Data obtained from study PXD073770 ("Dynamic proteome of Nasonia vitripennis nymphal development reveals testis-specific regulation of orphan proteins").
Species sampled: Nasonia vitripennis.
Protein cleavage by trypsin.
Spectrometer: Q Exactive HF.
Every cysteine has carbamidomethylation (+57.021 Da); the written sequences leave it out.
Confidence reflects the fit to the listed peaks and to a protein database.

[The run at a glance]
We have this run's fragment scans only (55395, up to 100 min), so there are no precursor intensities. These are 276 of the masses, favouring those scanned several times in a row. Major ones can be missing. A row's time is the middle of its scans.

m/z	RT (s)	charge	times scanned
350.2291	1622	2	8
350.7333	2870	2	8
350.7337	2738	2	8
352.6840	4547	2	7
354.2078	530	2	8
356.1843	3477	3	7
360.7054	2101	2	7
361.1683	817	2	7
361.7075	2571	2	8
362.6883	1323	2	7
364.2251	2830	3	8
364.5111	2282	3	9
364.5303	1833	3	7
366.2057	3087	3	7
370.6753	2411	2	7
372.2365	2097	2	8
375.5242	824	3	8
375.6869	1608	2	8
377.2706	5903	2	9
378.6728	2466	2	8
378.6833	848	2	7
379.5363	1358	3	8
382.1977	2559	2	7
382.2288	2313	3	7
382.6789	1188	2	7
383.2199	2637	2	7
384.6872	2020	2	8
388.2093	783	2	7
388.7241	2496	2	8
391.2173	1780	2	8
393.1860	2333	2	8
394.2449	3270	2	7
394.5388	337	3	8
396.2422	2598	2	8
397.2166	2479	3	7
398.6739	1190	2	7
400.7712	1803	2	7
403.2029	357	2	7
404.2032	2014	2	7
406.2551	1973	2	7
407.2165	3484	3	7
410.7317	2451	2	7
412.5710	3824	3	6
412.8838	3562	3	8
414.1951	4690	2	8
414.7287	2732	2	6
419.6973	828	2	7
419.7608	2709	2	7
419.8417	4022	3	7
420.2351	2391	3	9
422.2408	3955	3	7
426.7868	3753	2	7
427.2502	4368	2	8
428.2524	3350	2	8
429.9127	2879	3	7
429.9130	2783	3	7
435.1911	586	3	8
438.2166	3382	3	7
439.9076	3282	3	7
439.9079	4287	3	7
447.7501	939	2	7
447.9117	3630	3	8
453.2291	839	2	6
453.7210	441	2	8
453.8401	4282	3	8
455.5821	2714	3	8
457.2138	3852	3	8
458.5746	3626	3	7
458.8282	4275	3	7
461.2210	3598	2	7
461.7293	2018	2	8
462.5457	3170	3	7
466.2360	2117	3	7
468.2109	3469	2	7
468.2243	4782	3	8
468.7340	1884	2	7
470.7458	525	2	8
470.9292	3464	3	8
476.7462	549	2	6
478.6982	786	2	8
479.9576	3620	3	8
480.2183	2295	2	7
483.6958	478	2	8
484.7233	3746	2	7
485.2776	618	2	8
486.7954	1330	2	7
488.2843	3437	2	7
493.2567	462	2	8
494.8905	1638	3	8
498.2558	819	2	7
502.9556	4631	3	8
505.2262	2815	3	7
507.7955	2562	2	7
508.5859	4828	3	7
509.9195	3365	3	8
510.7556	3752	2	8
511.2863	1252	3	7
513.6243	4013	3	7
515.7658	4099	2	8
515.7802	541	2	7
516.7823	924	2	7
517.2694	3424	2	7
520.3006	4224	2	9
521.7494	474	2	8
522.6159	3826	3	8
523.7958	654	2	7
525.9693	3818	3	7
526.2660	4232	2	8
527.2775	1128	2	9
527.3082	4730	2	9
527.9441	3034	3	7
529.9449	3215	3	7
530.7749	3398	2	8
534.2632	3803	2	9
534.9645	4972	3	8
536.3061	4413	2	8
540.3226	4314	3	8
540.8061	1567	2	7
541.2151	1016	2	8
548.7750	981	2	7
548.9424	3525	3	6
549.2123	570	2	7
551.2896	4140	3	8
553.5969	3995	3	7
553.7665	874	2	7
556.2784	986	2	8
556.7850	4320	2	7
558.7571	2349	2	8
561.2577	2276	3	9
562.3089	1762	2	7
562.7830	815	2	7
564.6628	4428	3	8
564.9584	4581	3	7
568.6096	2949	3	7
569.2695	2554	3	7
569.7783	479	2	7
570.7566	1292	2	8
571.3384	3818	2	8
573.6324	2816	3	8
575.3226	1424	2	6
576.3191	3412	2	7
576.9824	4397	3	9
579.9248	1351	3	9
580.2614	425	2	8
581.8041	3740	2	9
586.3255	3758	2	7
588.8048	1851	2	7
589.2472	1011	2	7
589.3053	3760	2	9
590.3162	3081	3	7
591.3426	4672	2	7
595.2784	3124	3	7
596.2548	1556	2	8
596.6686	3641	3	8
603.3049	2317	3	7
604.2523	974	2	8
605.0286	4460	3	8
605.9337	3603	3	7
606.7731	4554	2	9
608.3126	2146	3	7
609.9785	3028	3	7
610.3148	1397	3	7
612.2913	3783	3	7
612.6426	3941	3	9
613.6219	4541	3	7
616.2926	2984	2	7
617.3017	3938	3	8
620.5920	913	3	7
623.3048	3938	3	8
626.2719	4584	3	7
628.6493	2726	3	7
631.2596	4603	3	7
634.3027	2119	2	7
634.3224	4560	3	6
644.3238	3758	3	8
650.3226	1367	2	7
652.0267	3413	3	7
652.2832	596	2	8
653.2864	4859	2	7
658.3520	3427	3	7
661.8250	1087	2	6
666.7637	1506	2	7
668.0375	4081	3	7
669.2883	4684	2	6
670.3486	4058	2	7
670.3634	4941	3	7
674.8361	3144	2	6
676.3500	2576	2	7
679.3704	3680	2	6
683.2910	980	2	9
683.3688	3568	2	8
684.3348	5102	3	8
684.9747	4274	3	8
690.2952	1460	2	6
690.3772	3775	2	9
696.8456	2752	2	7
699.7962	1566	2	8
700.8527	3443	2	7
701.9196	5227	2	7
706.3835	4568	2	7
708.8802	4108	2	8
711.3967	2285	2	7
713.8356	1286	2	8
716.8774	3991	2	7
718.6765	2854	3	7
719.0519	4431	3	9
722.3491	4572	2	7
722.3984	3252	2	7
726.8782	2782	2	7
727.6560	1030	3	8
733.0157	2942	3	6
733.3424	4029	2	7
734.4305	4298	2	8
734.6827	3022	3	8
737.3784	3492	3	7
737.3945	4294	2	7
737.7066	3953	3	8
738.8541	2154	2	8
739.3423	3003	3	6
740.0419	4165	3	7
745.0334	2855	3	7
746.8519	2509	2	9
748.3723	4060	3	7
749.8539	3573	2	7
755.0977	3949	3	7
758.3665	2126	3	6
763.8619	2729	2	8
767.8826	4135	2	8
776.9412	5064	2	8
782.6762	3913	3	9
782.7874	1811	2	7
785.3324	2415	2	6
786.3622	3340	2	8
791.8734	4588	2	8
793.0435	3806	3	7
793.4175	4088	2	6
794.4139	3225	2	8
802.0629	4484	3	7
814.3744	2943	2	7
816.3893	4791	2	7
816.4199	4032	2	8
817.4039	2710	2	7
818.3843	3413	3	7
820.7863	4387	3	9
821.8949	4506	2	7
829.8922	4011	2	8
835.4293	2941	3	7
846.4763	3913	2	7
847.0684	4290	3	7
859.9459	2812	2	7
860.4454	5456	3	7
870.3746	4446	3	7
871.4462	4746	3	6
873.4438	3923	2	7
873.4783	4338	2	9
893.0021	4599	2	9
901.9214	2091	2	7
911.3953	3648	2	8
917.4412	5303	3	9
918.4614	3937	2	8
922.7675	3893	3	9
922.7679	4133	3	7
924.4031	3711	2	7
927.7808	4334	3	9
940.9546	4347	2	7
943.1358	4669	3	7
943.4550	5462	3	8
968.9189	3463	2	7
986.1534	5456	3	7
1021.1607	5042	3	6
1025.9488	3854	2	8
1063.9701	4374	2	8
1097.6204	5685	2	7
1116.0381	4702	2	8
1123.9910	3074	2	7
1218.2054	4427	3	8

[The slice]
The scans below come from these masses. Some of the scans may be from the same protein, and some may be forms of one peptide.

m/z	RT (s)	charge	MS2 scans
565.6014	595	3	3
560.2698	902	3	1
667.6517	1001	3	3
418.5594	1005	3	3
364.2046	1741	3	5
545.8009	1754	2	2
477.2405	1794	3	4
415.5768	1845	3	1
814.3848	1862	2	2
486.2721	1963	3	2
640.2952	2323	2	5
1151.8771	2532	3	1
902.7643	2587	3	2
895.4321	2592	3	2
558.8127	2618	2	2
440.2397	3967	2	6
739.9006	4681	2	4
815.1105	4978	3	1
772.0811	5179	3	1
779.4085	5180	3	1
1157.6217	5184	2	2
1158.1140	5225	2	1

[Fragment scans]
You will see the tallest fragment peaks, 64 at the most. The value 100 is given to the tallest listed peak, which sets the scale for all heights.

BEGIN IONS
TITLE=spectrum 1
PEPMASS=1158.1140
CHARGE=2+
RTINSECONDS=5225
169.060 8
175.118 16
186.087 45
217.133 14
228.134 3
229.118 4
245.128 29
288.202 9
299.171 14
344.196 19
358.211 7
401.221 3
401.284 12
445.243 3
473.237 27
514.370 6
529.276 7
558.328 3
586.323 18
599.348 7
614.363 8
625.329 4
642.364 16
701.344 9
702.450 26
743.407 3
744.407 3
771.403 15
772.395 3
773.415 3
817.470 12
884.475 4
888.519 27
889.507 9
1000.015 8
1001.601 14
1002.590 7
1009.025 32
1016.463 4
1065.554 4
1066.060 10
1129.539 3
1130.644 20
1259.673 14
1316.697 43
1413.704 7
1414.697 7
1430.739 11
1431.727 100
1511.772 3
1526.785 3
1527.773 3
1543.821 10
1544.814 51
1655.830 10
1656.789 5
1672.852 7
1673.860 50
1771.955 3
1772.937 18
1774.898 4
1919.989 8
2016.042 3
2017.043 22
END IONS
First choice: GQLPFVELN(deam)GEEIADSTIILR - high
What each peak is:
- y1, 175.118
- y2, 288.202
- y3, 401.284
- y4, 514.370
- y6, 702.450
- y7, 817.470
- y8, 888.519
- y9, 1001.601
- y10, 1130.644
- y11, 1259.673
- y12, 1316.697
- y13, 1431.727
- y14, 1544.814
- y15, 1673.860
- y16, 1772.937
- y17, 1919.989
- y18, 2017.043
- y18 2+, 1009.025
- y19 2+, 1065.554
- b2, 186.087
- b3, 299.171
- b6, 642.364
- b7, 771.403
- b8, 884.475
- y13-H2O, 1413.704
- y13-NH3, 1414.697
- y14-H2O, 1526.785
- y14-NH3, 1527.773
- y15-H2O, 1655.830
- y18-H2O 2+, 1000.015
- b2-NH3, 169.060
- b6-NH3, 625.329
- a6, 614.363
- a7, 743.407
- int PF-CO, 217.133
- int VE, 229.118
- int PF, 245.128
- int PFV, 344.196
- int LPF, 358.211
- int PFVE, 473.237
- int PFVEL, 586.323
- int PFVELN(deam), 701.344

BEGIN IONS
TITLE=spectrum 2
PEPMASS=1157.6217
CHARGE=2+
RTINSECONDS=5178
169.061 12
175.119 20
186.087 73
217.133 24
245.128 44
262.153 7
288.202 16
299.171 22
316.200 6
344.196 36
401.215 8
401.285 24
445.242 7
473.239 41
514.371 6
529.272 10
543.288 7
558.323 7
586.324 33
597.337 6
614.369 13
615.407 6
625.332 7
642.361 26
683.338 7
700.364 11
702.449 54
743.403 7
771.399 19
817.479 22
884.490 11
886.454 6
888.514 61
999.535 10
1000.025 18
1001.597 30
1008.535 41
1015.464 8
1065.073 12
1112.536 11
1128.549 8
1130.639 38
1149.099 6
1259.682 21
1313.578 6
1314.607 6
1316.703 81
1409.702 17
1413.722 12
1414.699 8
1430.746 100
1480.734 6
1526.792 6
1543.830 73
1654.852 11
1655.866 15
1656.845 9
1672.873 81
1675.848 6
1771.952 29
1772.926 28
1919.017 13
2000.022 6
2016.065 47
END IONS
Against scan 1, the neutral mass is about 0.98 Da lighter. Recurring here: scan 1's y4, y6, y7, y8, y9, y10, y11 and y12. Shifted by that mass: that scan's y13 to 1430.746, y14 to 1543.830, y15 to 1672.873, y16 to 1771.952, y17 to 1919.017.
First choice: GQLPFVELNGEEIADSTIILR - high
What each peak is:
- y1, 175.119
- y2, 288.202
- y3, 401.285
- y4, 514.371
- y6, 702.449
- y7, 817.479
- y8, 888.514
- y9, 1001.597
- y10, 1130.639
- y11, 1259.682
- y12, 1316.703
- y13, 1430.746
- y14, 1543.830
- y15, 1672.873
- y16, 1771.952
- y17, 1919.017
- y18, 2016.065
- y18 2+, 1008.535
- y19 2+, 1065.073
- b2, 186.087
- b3, 299.171
- b5, 543.288
- b6, 642.361
- b7, 771.399
- b8, 884.490
- y13-NH3, 1413.722
- y14-NH3, 1526.792
- y15-H2O, 1654.852
- y18-H2O 2+, 999.535
- y18-NH3 2+, 1000.025
- b2-NH3, 169.061
- b6-NH3, 625.332
- b13-NH3, 1409.702
- b14-NH3, 1480.734
- a6, 614.369
- a7, 743.403
- precursor-NH3 2+, 1149.099
- int PF-CO, 217.133
- int PF, 245.128
- int PFV, 344.196
- int PFVE, 473.239
- int PFVEL, 586.324
- int PFVELN, 700.364
- y15-H2O isotope, 1655.866

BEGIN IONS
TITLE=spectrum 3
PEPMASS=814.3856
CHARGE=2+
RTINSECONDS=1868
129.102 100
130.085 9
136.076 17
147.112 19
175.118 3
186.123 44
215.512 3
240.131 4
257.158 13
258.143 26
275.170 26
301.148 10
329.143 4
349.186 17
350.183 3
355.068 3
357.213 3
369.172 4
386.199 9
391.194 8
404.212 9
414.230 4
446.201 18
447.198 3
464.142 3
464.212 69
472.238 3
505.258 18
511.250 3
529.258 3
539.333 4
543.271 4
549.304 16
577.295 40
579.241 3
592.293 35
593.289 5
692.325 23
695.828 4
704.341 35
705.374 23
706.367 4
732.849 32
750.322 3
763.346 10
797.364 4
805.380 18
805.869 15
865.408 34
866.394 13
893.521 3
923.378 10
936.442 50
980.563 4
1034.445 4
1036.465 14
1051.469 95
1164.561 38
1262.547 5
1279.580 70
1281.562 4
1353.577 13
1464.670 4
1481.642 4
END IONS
First choice: YGKDIDACLSTEQK - high
What each peak is:
- y1, 147.112
- y2, 275.170
- y3, 404.212
- y4, 505.258
- y5, 592.293
- y6, 705.374
- y7, 865.408
- y8, 936.442
- y9, 1051.469
- y10, 1164.561
- y11, 1279.580
- y12 2+, 704.341
- y13 2+, 732.849
- b3, 349.186
- b4, 464.212
- b5, 577.295
- b6, 692.325
- b8, 923.378
- b9, 1036.465
- b12, 1353.577
- b13, 1481.642
- y1-H2O, 129.102
- y1-NH3, 130.085
- y2-H2O, 257.158
- y2-NH3, 258.143
- y3-H2O, 386.199
- y9-NH3, 1034.445
- y11-NH3, 1262.547
- y12-NH3 2+, 695.828
- b4-H2O, 446.201
- a5, 549.304
- precursor-H2O 2+, 805.380
- precursor-NH3 2+, 805.869
- int GK, 186.123
- int GKD, 301.148
- int KDI, 357.213
- int GKDI, 414.230
- int KDID, 472.238
- immonium Y, 136.076

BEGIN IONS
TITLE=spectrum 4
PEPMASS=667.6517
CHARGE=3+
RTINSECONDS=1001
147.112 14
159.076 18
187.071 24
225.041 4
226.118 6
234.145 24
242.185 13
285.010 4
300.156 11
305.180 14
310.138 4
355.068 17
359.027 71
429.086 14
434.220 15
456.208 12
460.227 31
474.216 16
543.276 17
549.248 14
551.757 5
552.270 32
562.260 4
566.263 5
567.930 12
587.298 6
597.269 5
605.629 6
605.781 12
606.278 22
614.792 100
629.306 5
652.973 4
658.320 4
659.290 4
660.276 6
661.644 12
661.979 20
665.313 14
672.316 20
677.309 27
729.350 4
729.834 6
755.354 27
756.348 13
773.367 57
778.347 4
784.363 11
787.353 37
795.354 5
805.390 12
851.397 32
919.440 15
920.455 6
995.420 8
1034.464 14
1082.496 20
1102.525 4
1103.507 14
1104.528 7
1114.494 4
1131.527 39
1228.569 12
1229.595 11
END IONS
First choice: DALKDETPPDNKQDEASK - high
What each peak is:
- y1, 147.112
- y2, 234.145
- y3, 305.180
- y4, 434.220
- y5, 549.248
- y6, 677.309
- y7, 805.390
- y8, 919.440
- y8 2+, 460.227
- y9, 1034.464
- y10, 1131.527
- y10 2+, 566.263
- y11, 1228.569
- y11 2+, 614.792
- y12 2+, 665.313
- y13 2+, 729.834
- y14 2+, 787.353
- y15 2+, 851.397
- y15 3+, 567.930
- y16 3+, 605.629
- y17 3+, 629.306
- b2, 187.071
- b3, 300.156
- b5, 543.276
- b6, 672.316
- b7, 773.367
- b10, 1082.496
- b14 2+, 784.363
- y6-H2O, 659.290
- y6-NH3, 660.276
- y10-NH3, 1114.494
- y11-H2O 2+, 605.781
- y11-NH3 2+, 606.278
- y14-H2O 2+, 778.347
- b7-H2O, 755.354
- b7-NH3, 756.348
- a2, 159.076
- precursor-H2O 3+, 661.644
- precursor-NH3 3+, 661.979
- int LK, 242.185
- int PPD, 310.138
- int KDET, 474.216

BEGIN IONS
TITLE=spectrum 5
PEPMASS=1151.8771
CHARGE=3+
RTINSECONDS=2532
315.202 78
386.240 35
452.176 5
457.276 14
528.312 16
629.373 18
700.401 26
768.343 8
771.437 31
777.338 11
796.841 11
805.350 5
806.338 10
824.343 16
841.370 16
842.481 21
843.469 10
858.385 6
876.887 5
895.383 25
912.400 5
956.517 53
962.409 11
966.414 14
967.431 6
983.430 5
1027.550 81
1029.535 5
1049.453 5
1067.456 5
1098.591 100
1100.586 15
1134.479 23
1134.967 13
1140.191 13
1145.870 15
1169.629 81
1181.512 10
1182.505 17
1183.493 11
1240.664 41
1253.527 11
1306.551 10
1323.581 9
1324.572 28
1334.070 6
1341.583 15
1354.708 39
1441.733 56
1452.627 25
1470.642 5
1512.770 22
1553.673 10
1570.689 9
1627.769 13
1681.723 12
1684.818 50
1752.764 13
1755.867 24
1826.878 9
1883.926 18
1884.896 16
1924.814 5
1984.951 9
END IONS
First choice: QPEDGDKAAATDAAQTGAAGDASNAAAANAAATAAAPAK - high
What each peak is:
- y3, 315.202
- y4, 386.240
- y5, 457.276
- y6, 528.312
- y7, 629.373
- y8, 700.401
- y9, 771.437
- y10, 842.481
- y11, 956.517
- y12, 1027.550
- y13, 1098.591
- y14, 1169.629
- y15, 1240.664
- y16, 1354.708
- y17, 1441.733
- y18, 1512.770
- y20, 1684.818
- y21, 1755.867
- y22, 1826.878
- y23, 1883.926
- y24, 1984.951
- b8, 841.370
- b9, 912.400
- b10, 983.430
- b14, 1341.583
- b16, 1570.689
- b29 2+, 1306.551
- b4-H2O, 452.176
- b8-NH3, 824.343
- b9-NH3, 895.383
- b10-NH3, 966.414
- b11-NH3, 1067.456
- b12-H2O, 1181.512
- b12-NH3, 1182.505
- b13-NH3, 1253.527
- b14-H2O, 1323.581
- b14-NH3, 1324.572
- b15-NH3, 1452.627
- b16-NH3, 1553.673
- b16-NH3 2+, 777.338
- b17-H2O 2+, 805.350
- b18-NH3, 1681.723
- b19-NH3, 1752.764
- b19-NH3 2+, 876.887
- b21-NH3, 1924.814
- b21-H2O 2+, 962.409
- b25-NH3 2+, 1134.479
- precursor-H2O 3+, 1145.870

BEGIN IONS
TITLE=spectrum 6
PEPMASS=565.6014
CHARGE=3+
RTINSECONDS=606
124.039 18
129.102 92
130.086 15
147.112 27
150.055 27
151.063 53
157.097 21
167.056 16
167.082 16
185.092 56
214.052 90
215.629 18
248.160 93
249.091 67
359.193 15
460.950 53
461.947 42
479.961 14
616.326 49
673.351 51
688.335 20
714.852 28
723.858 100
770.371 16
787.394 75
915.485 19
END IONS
First choice: TM(ox)ATETEKNGPAAETK - high
What each peak is:
- y1, 147.112
- y2, 248.160
- y6, 616.326
- y7, 673.351
- y8, 787.394
- y9, 915.485
- y13 2+, 688.335
- y14 2+, 723.858
- b2, 249.091
- y1-H2O, 129.102
- y1-NH3, 130.086
- y3-H2O, 359.193
- y8-NH3, 770.371
- y14-H2O 2+, 714.852
- b2-CH4SO, 185.092

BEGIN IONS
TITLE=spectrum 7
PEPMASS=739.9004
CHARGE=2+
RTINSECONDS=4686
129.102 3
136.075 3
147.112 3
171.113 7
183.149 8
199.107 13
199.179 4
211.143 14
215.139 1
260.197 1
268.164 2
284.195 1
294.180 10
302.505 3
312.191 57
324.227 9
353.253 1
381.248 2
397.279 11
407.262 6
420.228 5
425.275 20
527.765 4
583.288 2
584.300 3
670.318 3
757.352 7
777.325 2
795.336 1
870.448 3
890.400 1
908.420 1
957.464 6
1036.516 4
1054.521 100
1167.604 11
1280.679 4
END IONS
First choice: TPLLPSLSSYCLK - high
What each peak is:
- y1, 147.112
- y2, 260.197
- y3, 420.228
- y4, 583.288
- y5, 670.318
- y6, 757.352
- y7, 870.448
- y8, 957.464
- y9, 1054.521
- y9 2+, 527.765
- y10, 1167.604
- y10 2+, 584.300
- y11, 1280.679
- b2, 199.107
- b3, 312.191
- b4, 425.275
- y1-H2O, 129.102
- y9-H2O, 1036.516
- b3-H2O, 294.180
- b4-H2O, 407.262
- a2, 171.113
- a3, 284.195
- a4, 397.279
- int PL-CO, 183.149
- int PL, 211.143
- int PLL, 324.227
- immonium Y, 136.075

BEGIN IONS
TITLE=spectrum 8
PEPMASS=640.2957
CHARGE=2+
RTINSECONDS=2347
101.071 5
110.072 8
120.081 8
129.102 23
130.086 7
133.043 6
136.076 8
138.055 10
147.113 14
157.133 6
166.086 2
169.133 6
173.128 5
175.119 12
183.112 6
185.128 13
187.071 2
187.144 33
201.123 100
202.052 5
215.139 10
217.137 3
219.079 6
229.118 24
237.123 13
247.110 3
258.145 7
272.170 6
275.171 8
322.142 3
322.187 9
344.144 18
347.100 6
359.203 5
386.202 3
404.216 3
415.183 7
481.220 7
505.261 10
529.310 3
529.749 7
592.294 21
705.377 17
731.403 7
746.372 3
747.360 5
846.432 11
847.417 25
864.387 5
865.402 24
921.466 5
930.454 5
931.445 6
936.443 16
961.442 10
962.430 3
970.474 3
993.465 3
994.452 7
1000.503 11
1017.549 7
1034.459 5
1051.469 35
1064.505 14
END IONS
Compared with scan 3, the neutral mass is about 348.18 Da lighter. The peaks in common include that scan's y2, y3, y4, y5, y6, y7, y8 and y9. Moved by the same mass: that scan's b5 to 229.118 (b2 here), b6 to 344.144 (b3 here).
First choice: DIDACLSTEQK - high
What each peak is:
- y1, 147.113
- y2, 275.171
- y3, 404.216
- y4, 505.261
- y5, 592.294
- y6, 705.377
- y7, 865.402
- y8, 936.443
- y9, 1051.469
- b2, 229.118
- b3, 344.144
- b4, 415.183
- y1-H2O, 129.102
- y1-NH3, 130.086
- y2-NH3, 258.145
- y3-H2O, 386.202
- a2, 201.123
- int DA, 187.071
- int DAC, 347.100
- immonium Q, 101.071
- immonium C(cam), 133.043

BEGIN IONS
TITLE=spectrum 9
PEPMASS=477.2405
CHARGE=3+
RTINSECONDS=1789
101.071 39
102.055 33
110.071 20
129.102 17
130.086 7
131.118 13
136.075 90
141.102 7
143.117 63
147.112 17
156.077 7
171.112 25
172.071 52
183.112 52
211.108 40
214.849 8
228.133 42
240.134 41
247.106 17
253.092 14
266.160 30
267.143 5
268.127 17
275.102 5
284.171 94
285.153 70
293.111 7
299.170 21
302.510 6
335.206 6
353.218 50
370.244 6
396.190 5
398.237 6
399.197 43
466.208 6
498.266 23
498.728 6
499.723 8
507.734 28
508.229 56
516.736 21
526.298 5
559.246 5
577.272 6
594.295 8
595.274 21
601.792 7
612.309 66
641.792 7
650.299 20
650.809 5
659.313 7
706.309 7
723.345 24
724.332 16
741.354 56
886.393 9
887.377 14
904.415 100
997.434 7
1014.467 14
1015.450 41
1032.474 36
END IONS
First choice: LNGIQYENVDHK - high
What each peak is:
- y1, 147.112
- y2, 284.171
- y3, 399.197
- y4, 498.266
- y5, 612.309
- y6, 741.354
- y7, 904.415
- y8, 1032.474
- y8 2+, 516.736
- y10 2+, 601.792
- b2, 228.133
- b3, 285.153
- b4, 398.237
- b5, 526.298
- y1-H2O, 129.102
- y1-NH3, 130.086
- y2-H2O, 266.160
- y5-H2O, 594.295
- y5-NH3, 595.274
- y6-H2O, 723.345
- y6-NH3, 724.332
- y7-H2O, 886.393
- y7-NH3, 887.377
- y8-H2O, 1014.467
- y8-NH3, 1015.450
- y8-H2O 2+, 507.734
- y8-NH3 2+, 508.229
- y11-NH3 2+, 650.299
- b2-NH3, 211.108
- b3-H2O, 267.143
- b3-NH3, 268.127
- a4, 370.244
- int GI-CO, 143.117
- int GI, 171.112
- int NG, 172.071
- int DH, 253.092
- int YE-H2O, 275.102
- int YE, 293.111
- int GIQ, 299.170
- immonium Q, 101.071
- immonium E, 102.055
- immonium H, 110.071
- immonium Y, 136.075

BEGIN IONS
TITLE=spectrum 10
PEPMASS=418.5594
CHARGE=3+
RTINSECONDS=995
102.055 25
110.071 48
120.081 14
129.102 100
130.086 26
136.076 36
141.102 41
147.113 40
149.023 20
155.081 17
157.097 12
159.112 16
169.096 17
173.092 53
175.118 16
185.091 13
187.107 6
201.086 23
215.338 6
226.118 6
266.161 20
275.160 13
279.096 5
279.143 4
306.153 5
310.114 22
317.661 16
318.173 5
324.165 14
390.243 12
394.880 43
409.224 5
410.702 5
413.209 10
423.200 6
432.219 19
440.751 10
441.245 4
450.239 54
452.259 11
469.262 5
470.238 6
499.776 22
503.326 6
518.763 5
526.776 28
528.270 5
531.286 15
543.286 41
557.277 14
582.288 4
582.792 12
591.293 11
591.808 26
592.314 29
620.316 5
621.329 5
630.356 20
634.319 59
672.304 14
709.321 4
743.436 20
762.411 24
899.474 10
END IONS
First choice: APSVHKPNFEK - high
What each peak is:
- y1, 147.113
- y5, 634.319
- y5 2+, 317.661
- y6, 762.411
- y7, 899.474
- y7 2+, 450.239
- y8 2+, 499.776
- y9 2+, 543.286
- y10 2+, 591.808
- y10 3+, 394.880
- b2, 169.096
- y1-H2O, 129.102
- y1-NH3, 130.086
- a2, 141.102
- int SVH-H2O, 306.153
- int SVH, 324.165
- int SVHK, 452.259
- immonium E, 102.055
- immonium H, 110.071
- immonium F, 120.081
- y10 2+ isotope, 592.314
Likely interfering peptide: AEDGHLVVNGNK (3+), giving b2 201.086, y3 318.173, y4 432.219, y5 531.286, y6 630.356, y7 743.436

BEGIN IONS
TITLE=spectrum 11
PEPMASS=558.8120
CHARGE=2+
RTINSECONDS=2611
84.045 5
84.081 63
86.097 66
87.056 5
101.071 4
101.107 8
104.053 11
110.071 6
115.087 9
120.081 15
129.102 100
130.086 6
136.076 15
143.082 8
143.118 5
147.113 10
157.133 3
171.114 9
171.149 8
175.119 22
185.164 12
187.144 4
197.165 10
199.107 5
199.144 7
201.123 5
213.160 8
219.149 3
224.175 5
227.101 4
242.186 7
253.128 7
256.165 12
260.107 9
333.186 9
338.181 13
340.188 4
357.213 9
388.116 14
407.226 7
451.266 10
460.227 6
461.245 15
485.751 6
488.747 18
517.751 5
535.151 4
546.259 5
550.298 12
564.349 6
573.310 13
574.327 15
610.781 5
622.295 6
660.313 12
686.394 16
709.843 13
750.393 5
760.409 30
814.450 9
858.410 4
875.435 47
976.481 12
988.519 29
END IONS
First choice: KLDWLQGTR - high
What each peak is:
- y1, 175.119
- y3, 333.186
- y4, 461.245
- y5, 574.327
- y6, 760.409
- y7, 875.435
- y8, 988.519
- b2, 242.186
- b3, 357.213
- y7-NH3, 858.410
- b2-H2O, 224.175
- b3-NH3, 340.188
- a1, 101.107
- precursor-NH3 2+, 550.298
- immonium Q-NH3, 84.045
- immonium K-NH3, 84.081
- immonium L/I, 86.097
- immonium Q, 101.071

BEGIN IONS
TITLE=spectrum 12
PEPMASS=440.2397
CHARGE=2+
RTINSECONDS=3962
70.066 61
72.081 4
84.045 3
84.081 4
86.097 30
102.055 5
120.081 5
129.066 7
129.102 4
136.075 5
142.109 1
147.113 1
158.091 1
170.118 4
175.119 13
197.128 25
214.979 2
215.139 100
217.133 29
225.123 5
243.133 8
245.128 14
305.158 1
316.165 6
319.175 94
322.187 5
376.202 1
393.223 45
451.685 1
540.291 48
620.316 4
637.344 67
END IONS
First choice: EIPFAFR - high
What each peak is:
- y1, 175.119
- y2, 322.187
- y3, 393.223
- y4, 540.291
- y5, 637.344
- y5 2+, 319.175
- b2, 243.133
- y1-NH3, 158.091
- y2-NH3, 305.158
- y5-NH3, 620.316
- b2-H2O, 225.123
- a1, 102.055
- a2, 215.139
- int PF-CO, 217.133
- int PF, 245.128
- int PFA, 316.165
- immonium P, 70.066
- immonium E-H2O, 84.045
- immonium L/I, 86.097
- immonium F, 120.081

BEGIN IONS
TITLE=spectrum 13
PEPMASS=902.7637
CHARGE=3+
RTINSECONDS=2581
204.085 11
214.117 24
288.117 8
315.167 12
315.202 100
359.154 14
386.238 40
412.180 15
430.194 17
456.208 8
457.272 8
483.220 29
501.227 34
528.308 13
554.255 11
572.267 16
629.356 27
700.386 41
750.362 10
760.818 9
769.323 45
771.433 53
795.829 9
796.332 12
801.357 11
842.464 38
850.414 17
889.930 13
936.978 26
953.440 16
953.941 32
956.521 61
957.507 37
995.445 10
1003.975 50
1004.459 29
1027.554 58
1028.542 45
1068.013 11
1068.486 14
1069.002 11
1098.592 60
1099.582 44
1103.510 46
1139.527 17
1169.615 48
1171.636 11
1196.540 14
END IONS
Relative to scan 5, the neutral mass is about 747.34 Da lighter. Shared peaks include that scan's y6, y8, y9, y10, y11, y12, y13 and y14.
First choice: AAATDAAQTGAAGDASNAAAANAAATAAAPAK, carrying a sodium ion in place of a proton (+21.982 Da) at an undetermined site - fairly high
What each peak is:
- y3, 315.202
- y4, 386.238
- y5, 457.272
- y6, 528.308
- y7, 629.356
- y8, 700.386
- y9, 771.433
- y10, 842.464
- y11, 956.521
- y12, 1027.554
- y13, 1098.592
- y14, 1169.615
- y23 2+, 953.440
- y24 2+, 1003.975
- y25 2+, 1068.013
- y26 2+, 1103.510
- y28 2+, 1196.540
- b3, 214.117
- b4, 315.167
- b5, 430.194
- b6, 501.227
- b7, 572.267
- b9, 801.357
- y24-NH3 2+, 995.445
- b5-H2O, 412.180
- b6-H2O, 483.220
- b7-H2O, 554.255
- int ATD, 288.117
- int AATD, 359.154
- y23 2+ isotope, 953.941

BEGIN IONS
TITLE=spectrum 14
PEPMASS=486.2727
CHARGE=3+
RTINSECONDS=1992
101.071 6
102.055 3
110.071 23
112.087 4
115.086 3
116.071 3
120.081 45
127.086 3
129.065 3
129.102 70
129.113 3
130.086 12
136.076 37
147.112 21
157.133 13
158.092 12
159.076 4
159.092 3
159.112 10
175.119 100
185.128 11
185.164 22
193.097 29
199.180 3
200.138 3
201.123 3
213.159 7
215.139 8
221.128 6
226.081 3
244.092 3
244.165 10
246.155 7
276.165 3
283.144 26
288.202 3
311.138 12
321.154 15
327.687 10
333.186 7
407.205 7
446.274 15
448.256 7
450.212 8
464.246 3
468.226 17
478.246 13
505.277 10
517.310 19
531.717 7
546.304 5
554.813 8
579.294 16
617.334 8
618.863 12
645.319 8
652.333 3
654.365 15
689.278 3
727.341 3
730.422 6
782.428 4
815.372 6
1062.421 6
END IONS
First choice: GYKVNLQHALGTR - high
What each peak is:
- y1, 175.119
- y2, 276.165
- y3, 333.186
- y4, 446.274
- y5, 517.310
- y6, 654.365
- y6 2+, 327.687
- y7, 782.428
- y9 2+, 505.277
- y10 2+, 554.813
- y11 2+, 618.863
- b4, 448.256
- y1-NH3, 158.092
- y10-NH3 2+, 546.304
- a2, 193.097
- int AL-CO, 157.133
- int GT, 159.076
- int AL, 185.128
- immonium Q, 101.071
- immonium H, 110.071
- immonium R-NH3, 112.087
- immonium R, 129.113
- immonium Y, 136.076

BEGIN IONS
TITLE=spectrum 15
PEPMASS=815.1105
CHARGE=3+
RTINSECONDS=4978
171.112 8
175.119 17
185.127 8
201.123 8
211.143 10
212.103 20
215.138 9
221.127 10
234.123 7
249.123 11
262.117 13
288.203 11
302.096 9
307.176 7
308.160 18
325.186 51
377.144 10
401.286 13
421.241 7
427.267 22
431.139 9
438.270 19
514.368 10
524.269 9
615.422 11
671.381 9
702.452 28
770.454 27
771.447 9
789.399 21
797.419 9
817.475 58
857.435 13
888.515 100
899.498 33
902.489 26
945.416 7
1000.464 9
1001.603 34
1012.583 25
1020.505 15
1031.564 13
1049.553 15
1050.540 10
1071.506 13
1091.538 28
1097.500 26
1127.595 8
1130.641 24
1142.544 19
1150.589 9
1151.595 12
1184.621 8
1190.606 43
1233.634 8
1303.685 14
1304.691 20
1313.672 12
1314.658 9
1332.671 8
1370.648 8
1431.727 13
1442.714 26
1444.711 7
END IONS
Compared with scan 1, the neutral mass is about 128.10 Da heavier. The peaks in common include that scan's y3, y4, y6, y7, y8, y9, y10 and y13. Shifted by that mass: that scan's b3 to 427.267 (b4 here), b6 to 770.454 (b7 here), b7 to 899.498 (b8 here), b8 to 1012.583 (b9 here).
First choice: KGQLPFVELN(deam)GEEIADSTIILR - high
What each peak is:
- y1, 175.119
- y2, 288.203
- y3, 401.286
- y4, 514.368
- y5, 615.422
- y6, 702.452
- y7, 817.475
- y8, 888.515
- y9, 1001.603
- y10, 1130.641
- y13, 1431.727
- b4, 427.267
- b6, 671.381
- b7, 770.454
- b8, 899.498
- b9, 1012.583
- b10, 1127.595
- b11, 1184.621
- b12, 1313.672
- b13, 1442.714
- int IA, 185.127
- int LP, 211.143
- int TI, 215.138
- int N(deam)GE, 302.096
- int N(deam)GEE, 431.139

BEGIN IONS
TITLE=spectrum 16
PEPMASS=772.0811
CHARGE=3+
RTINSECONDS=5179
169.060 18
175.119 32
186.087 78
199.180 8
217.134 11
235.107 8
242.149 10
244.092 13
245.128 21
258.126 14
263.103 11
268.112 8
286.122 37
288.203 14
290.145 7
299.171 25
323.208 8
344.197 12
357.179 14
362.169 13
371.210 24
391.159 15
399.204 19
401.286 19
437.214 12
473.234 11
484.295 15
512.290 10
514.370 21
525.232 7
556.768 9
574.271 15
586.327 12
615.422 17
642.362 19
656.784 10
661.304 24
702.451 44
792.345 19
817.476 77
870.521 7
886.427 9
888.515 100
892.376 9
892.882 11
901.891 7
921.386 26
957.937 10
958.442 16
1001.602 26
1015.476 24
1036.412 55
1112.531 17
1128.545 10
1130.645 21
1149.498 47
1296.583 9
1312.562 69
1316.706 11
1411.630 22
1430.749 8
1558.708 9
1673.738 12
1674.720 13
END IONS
The same neutral mass as scan 2, at another charge and at about the same time. The peaks in common include that scan's y4, y6, y7, y8, y9, y10, y12 and y13.
First choice: GQLPFVELNGEEIADSTIILR - high
What each peak is:
- y1, 175.119
- y2, 288.203
- y3, 401.286
- y4, 514.370
- y5, 615.422
- y6, 702.451
- y7, 817.476
- y8, 888.515
- y9, 1001.602
- y10, 1130.645
- y12, 1316.706
- y13, 1430.749
- b2, 186.087
- b3, 299.171
- b6, 642.362
- b2-NH3, 169.060
- int PF-CO, 217.134
- int QL, 242.149
- int PF, 245.128
- int PFV, 344.197
- int ELN, 357.179
- int PFVEL, 586.327
Likely interfering peptide: GPMLLQDFVYLDEMSHFDR (3+), giving b3 286.122, y2 290.145, b4 399.204, y3 437.214, b5 512.290, y4 574.271, y5 661.304, y6 792.345, y7 921.386, y8 1036.412, y9 1149.498, y10 1312.562, y11 1411.630, y12 1558.708, y13 1673.738

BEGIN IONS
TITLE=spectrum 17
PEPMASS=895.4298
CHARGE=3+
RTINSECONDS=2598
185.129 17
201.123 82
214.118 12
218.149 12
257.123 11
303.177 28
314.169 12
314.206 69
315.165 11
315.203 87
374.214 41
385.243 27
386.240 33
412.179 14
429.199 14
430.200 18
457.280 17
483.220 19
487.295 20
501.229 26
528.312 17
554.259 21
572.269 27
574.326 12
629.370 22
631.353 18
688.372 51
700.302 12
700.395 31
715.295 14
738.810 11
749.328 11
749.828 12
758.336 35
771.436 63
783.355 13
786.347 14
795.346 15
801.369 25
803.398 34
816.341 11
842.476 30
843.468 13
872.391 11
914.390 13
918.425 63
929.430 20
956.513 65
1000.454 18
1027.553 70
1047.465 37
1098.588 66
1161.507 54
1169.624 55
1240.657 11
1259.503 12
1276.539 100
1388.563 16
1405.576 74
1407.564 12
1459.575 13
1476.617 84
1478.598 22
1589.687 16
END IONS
Compared with scan 13, the neutral mass is about 22.00 Da lighter. Shared peaks include that scan's y7, y8, y9, y10, y11, y12, y13 and y14.
First choice: AAATDAAQTGAAGDASNAAAANAAATAAAPAK - high
What each peak is:
- y2, 218.149
- y3, 315.203
- y4, 386.240
- y5, 457.280
- y6, 528.312
- y7, 629.370
- y8, 700.395
- y9, 771.436
- y10, 842.476
- y11, 956.513
- y12, 1027.553
- y13, 1098.588
- y14, 1169.624
- y15, 1240.657
- b3, 214.118
- b4, 315.165
- b6, 501.229
- b7, 572.269
- b9, 801.369
- b11, 929.430
- b12, 1000.454
- y2-NH3, 201.123
- b5-H2O, 412.179
- b6-H2O, 483.220
- b7-H2O, 554.259
- b9-H2O, 783.355
- int NAA, 257.123
Likely interfering peptide: SIIAEDNEDDGGSLAQR (2+), giving y2 303.177, b3 314.206, y3 374.214, b4 385.243, y4 487.295, y5 574.326, y6 631.353, y7 688.372, y8 803.398, y9 918.425, y10 1047.465, y11 1161.507, y12 1276.539, y13 1405.576, y14 1476.617

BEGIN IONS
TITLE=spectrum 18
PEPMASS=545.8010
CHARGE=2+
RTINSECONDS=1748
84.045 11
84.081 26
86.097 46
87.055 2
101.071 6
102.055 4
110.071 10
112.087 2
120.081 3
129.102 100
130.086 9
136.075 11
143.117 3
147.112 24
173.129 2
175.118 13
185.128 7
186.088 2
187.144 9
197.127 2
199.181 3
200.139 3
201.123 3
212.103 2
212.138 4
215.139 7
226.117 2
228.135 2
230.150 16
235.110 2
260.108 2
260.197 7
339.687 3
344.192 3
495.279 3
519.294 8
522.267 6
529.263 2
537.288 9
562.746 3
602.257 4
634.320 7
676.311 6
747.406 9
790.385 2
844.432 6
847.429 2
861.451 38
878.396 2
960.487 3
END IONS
First choice: TKNLDQMLK - high
What each peak is:
- y1, 147.112
- y2, 260.197
- y4, 519.294
- y5, 634.320
- y6, 747.406
- y7, 861.451
- y8 2+, 495.279
- b2, 230.150
- b3, 344.192
- y1-H2O, 129.102
- y1-NH3, 130.086
- y7-NH3, 844.432
- b2-H2O, 212.138
- precursor-NH3 2+, 537.288
- int NL-CO, 200.139
- int NL, 228.135
- int QM, 260.108
- immonium Q-NH3, 84.045
- immonium K-NH3, 84.081
- immonium L/I, 86.097
- immonium N, 87.055
- immonium Q, 101.071

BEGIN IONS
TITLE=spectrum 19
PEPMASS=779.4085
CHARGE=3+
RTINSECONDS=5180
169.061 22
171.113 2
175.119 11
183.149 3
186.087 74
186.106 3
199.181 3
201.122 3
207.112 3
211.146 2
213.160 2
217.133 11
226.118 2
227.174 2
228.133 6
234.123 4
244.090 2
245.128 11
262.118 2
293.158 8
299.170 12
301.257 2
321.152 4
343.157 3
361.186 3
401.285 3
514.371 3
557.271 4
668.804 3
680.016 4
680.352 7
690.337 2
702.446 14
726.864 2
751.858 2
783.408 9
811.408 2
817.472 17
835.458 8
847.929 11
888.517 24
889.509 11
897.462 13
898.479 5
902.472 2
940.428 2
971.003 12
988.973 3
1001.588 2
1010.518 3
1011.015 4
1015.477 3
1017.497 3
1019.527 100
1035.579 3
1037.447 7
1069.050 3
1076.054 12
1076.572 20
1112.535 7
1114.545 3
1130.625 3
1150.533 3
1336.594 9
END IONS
Against scan 2, the neutral mass is about 21.97 Da heavier. The peaks in common include scan 2's y1, y3, y4, y6, y7, y8, y9 and y10. Shifted by that mass, divided by the ion's charge: scan 2's y18 2+ to 1019.527, y19 2+ to 1076.054.
First choice: GQLPFVELNGEEIADSTIILR and a sodium ion in place of a proton (+21.982 Da), position not fixed by the fragments - fairly high
What each peak is:
- y1, 175.119
- y3, 401.285
- y4, 514.371
- y6, 702.446
- y7, 817.472
- y8, 888.517
- y9, 1001.588
- y10, 1130.625
- y13 2+, 726.864
- y14 2+, 783.408
- y15 2+, 847.929
- y16 2+, 897.462
- y17 2+, 971.003
- y18 2+, 1019.527
- y18 3+, 680.016
- y19 2+, 1076.054
- b2, 186.087
- b3, 299.170
- y18-H2O 2+, 1010.518
- y18-NH3 2+, 1011.015
- b2-NH3, 169.061
- int II-CO, 199.181
- int PF-CO, 217.133
- int II, 227.174
- int LN, 228.133
- int PF, 245.128
- y18 3+ isotope, 680.352

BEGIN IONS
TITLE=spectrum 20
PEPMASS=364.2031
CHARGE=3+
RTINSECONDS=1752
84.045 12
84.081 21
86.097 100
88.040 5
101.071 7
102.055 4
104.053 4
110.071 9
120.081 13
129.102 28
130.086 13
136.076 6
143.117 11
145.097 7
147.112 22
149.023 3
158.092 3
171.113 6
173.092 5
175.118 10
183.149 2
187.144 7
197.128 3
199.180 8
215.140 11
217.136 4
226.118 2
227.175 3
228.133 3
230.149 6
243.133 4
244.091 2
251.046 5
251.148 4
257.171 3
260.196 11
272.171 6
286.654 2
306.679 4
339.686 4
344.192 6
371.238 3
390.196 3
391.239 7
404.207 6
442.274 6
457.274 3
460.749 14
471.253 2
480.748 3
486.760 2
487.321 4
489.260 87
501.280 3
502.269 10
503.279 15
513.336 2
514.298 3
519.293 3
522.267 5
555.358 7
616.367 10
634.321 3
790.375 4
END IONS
The same neutral mass as scan 18, at another charge and at about the same time. Recurring here: scan 18's b2, b3, y1, y2, y4 and y5.
First choice: TKNLDQMLK - high
What each peak is:
- y1, 147.112
- y2, 260.196
- y3, 391.239
- y4, 519.293
- y5, 634.321
- b2, 230.149
- b3, 344.192
- b4, 457.274
- b5 2+, 286.654
- y1-H2O, 129.102
- y1-NH3, 130.086
- y4-H2O, 501.280
- y4-NH3, 502.269
- y8-NH3 2+, 486.760
- int KNLD, 471.253
- immonium Q-NH3, 84.045
- immonium K-NH3, 84.081
- immonium L/I, 86.097
- immonium D, 88.040
- immonium Q, 101.071
- immonium M, 104.053

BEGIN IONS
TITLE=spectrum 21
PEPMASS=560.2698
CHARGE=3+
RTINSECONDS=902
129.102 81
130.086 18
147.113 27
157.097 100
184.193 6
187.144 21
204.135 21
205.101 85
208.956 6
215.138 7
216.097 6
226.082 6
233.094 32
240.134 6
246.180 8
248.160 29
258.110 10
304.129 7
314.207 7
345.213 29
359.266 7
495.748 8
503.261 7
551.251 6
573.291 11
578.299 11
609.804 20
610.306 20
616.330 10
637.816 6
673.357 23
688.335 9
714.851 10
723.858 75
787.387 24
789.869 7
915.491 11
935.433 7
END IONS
Compared with scan 6, this peptide measures about 15.99 Da lighter. The peaks in common include that scan's y1, y2, y6, y7, y8, y9, y13 2+ and y14 2+. Moved by the same mass: scan 6's b2 to 233.094.
First choice: TMATETEKNGPAAETK - high
What each peak is:
- y1, 147.113
- y2, 248.160
- y6, 616.330
- y7, 673.357
- y8, 787.387
- y9, 915.491
- y11 2+, 573.291
- y12 2+, 637.816
- y13 2+, 688.335
- y14 2+, 723.858
- b2, 233.094
- b3, 304.129
- y1-H2O, 129.102
- y1-NH3, 130.086
- y14-H2O 2+, 714.851
- a2, 205.101
- int PAA, 240.134

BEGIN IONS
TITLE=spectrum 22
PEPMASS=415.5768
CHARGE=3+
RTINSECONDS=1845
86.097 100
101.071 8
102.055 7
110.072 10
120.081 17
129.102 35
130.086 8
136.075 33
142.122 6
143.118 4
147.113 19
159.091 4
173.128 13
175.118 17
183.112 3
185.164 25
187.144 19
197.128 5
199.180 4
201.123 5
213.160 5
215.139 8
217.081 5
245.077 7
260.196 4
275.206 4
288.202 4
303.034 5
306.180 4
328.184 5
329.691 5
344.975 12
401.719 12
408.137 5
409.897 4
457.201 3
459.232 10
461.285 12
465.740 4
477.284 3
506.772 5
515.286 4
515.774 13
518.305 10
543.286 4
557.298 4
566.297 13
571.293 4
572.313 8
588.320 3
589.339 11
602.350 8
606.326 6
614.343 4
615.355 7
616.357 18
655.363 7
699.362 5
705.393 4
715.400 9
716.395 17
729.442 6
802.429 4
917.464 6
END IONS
First choice: KLDWLQGTRK - fairly high
What each peak is:
- y1, 147.113
- y4, 461.285
- y5, 589.339
- b4, 543.286
- y1-H2O, 129.102
- y1-NH3, 130.086
- y5-NH3, 572.313
- precursor-NH3 3+, 409.897
- immonium L/I, 86.097
- immonium Q, 101.071
- immonium W, 159.091
Likely interfering peptide: LTLDFHTNKR (3+), giving y1 175.118, b2 215.139, y4 518.305, y5 655.363, y6 802.429, y7 917.464

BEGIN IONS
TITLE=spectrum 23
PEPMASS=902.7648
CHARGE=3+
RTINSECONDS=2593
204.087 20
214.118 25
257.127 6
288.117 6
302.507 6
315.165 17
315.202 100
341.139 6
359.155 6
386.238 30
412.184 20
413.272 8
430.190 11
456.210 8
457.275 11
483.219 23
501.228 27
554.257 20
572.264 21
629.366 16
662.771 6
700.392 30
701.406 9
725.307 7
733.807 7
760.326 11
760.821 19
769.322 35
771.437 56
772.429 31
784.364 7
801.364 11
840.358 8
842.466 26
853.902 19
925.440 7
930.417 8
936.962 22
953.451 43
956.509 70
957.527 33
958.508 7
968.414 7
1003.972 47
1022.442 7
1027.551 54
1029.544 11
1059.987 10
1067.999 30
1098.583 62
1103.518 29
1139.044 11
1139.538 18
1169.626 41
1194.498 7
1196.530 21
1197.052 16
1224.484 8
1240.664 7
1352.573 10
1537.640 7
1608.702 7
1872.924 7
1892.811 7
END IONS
The same precursor as scan 13 and at about the same time. Shared peaks include scan 13's y11, y12, y13, y14, y23 2+, y24 2+, y25 2+ and y26 2+.
First choice: AAATDAAQTGAAGDASNAAAANAAATAAAPAK plus a sodium ion in place of a proton (+21.982 Da), site not determined - fairly high
What each peak is:
- y3, 315.202
- y4, 386.238
- y5, 457.275
- y7, 629.366
- y8, 700.392
- y9, 771.437
- y10, 842.466
- y11, 956.509
- y12, 1027.551
- y13, 1098.583
- y14, 1169.626
- y15, 1240.664
- y20 2+, 853.902
- y23 2+, 953.451
- y24 2+, 1003.972
- y25 2+, 1067.999
- y26 2+, 1103.518
- y27 2+, 1139.044
- b3, 214.118
- b4, 315.165
- b5, 430.190
- b6, 501.228
- b7, 572.264
- b9, 801.364
- b14, 1194.498
- b16, 1352.573
- b18, 1537.640
- b19, 1608.702
- b5-H2O, 412.184
- b6-H2O, 483.219
- b7-H2O, 554.257
- int ATD, 288.117
- int AATD, 359.155
- y27 2+ isotope, 1139.538

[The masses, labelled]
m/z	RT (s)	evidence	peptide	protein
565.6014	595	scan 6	TM(ox)ATETEKNGPAAETK	Failed axon connections (A0A7M7HDJ2)
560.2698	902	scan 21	TMATETEKNGPAAETK	Failed axon connections (A0A7M7HDJ2)
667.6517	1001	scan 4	DALKDETPPDNKQDEASK	Failed axon connections (A0A7M7HDJ2)
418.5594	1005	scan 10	APSVHKPNFEK	Failed axon connections (A0A7M7HDJ2)
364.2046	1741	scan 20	TKNLDQMLK	Failed axon connections (A0A7M7HDJ2)
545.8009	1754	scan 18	TKNLDQMLK	Failed axon connections (A0A7M7HDJ2)
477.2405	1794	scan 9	LNGIQYENVDHK	Failed axon connections (A0A7M7HDJ2)
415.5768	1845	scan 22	KLDWLQGTRK	Failed axon connections (A0A7M7HDJ2)
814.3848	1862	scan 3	YGKDIDACLSTEQK	Failed axon connections (A0A7M7HDJ2)
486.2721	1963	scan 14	GYKVNLQHALGTR	Failed axon connections (A0A7M7HDJ2)
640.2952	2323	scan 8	DIDACLSTEQK	Failed axon connections (A0A7M7HDJ2)
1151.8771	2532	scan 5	QPEDGDKAAATDAAQTGAAGDASNAAAANAAATAAAPAK	Failed axon connections (A0A7M7HDJ2)
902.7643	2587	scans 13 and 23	AAATDAAQTGAAGDASNAAAANAAATAAAPAK plus a sodium ion in place of a proton (+21.982 Da), site not determined	Failed axon connections (A0A7M7HDJ2)
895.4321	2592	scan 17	AAATDAAQTGAAGDASNAAAANAAATAAAPAK	Failed axon connections (A0A7M7HDJ2)
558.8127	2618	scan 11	KLDWLQGTR	Failed axon connections (A0A7M7HDJ2)
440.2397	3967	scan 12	EIPFAFR	Failed axon connections (A0A7M7HDJ2)
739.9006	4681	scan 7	TPLLPSLSSYCLK	Failed axon connections (A0A7M7HDJ2)
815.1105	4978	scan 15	KGQLPFVELN(deam)GEEIADSTIILR	Failed axon connections (A0A7M7HDJ2)
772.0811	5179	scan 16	GQLPFVELNGEEIADSTIILR	Failed axon connections (A0A7M7HDJ2)
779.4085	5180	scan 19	GQLPFVELNGEEIADSTIILR, carrying a sodium ion in place of a proton (+21.982 Da) at an undetermined site	Failed axon connections (A0A7M7HDJ2)
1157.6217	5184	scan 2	GQLPFVELNGEEIADSTIILR	Failed axon connections (A0A7M7HDJ2)
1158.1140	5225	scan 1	GQLPFVELN(deam)GEEIADSTIILR	Failed axon connections (A0A7M7HDJ2)

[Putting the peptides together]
- Scans 1, 2, 3, 4, 5, 6, 7, 8, 9, 10, 11, 12, 13, 14, 15, 16, 17, 18, 19, 20, 21, 22 and 23: 16 peptides of Failed axon connections (A0A7M7HDJ2). These scans cover residues 2-17, 27-44, 58-107, 118-130, 137-148, 155-176, 182-195, 218-239, 256-265 and 325-331 of its 425 residues.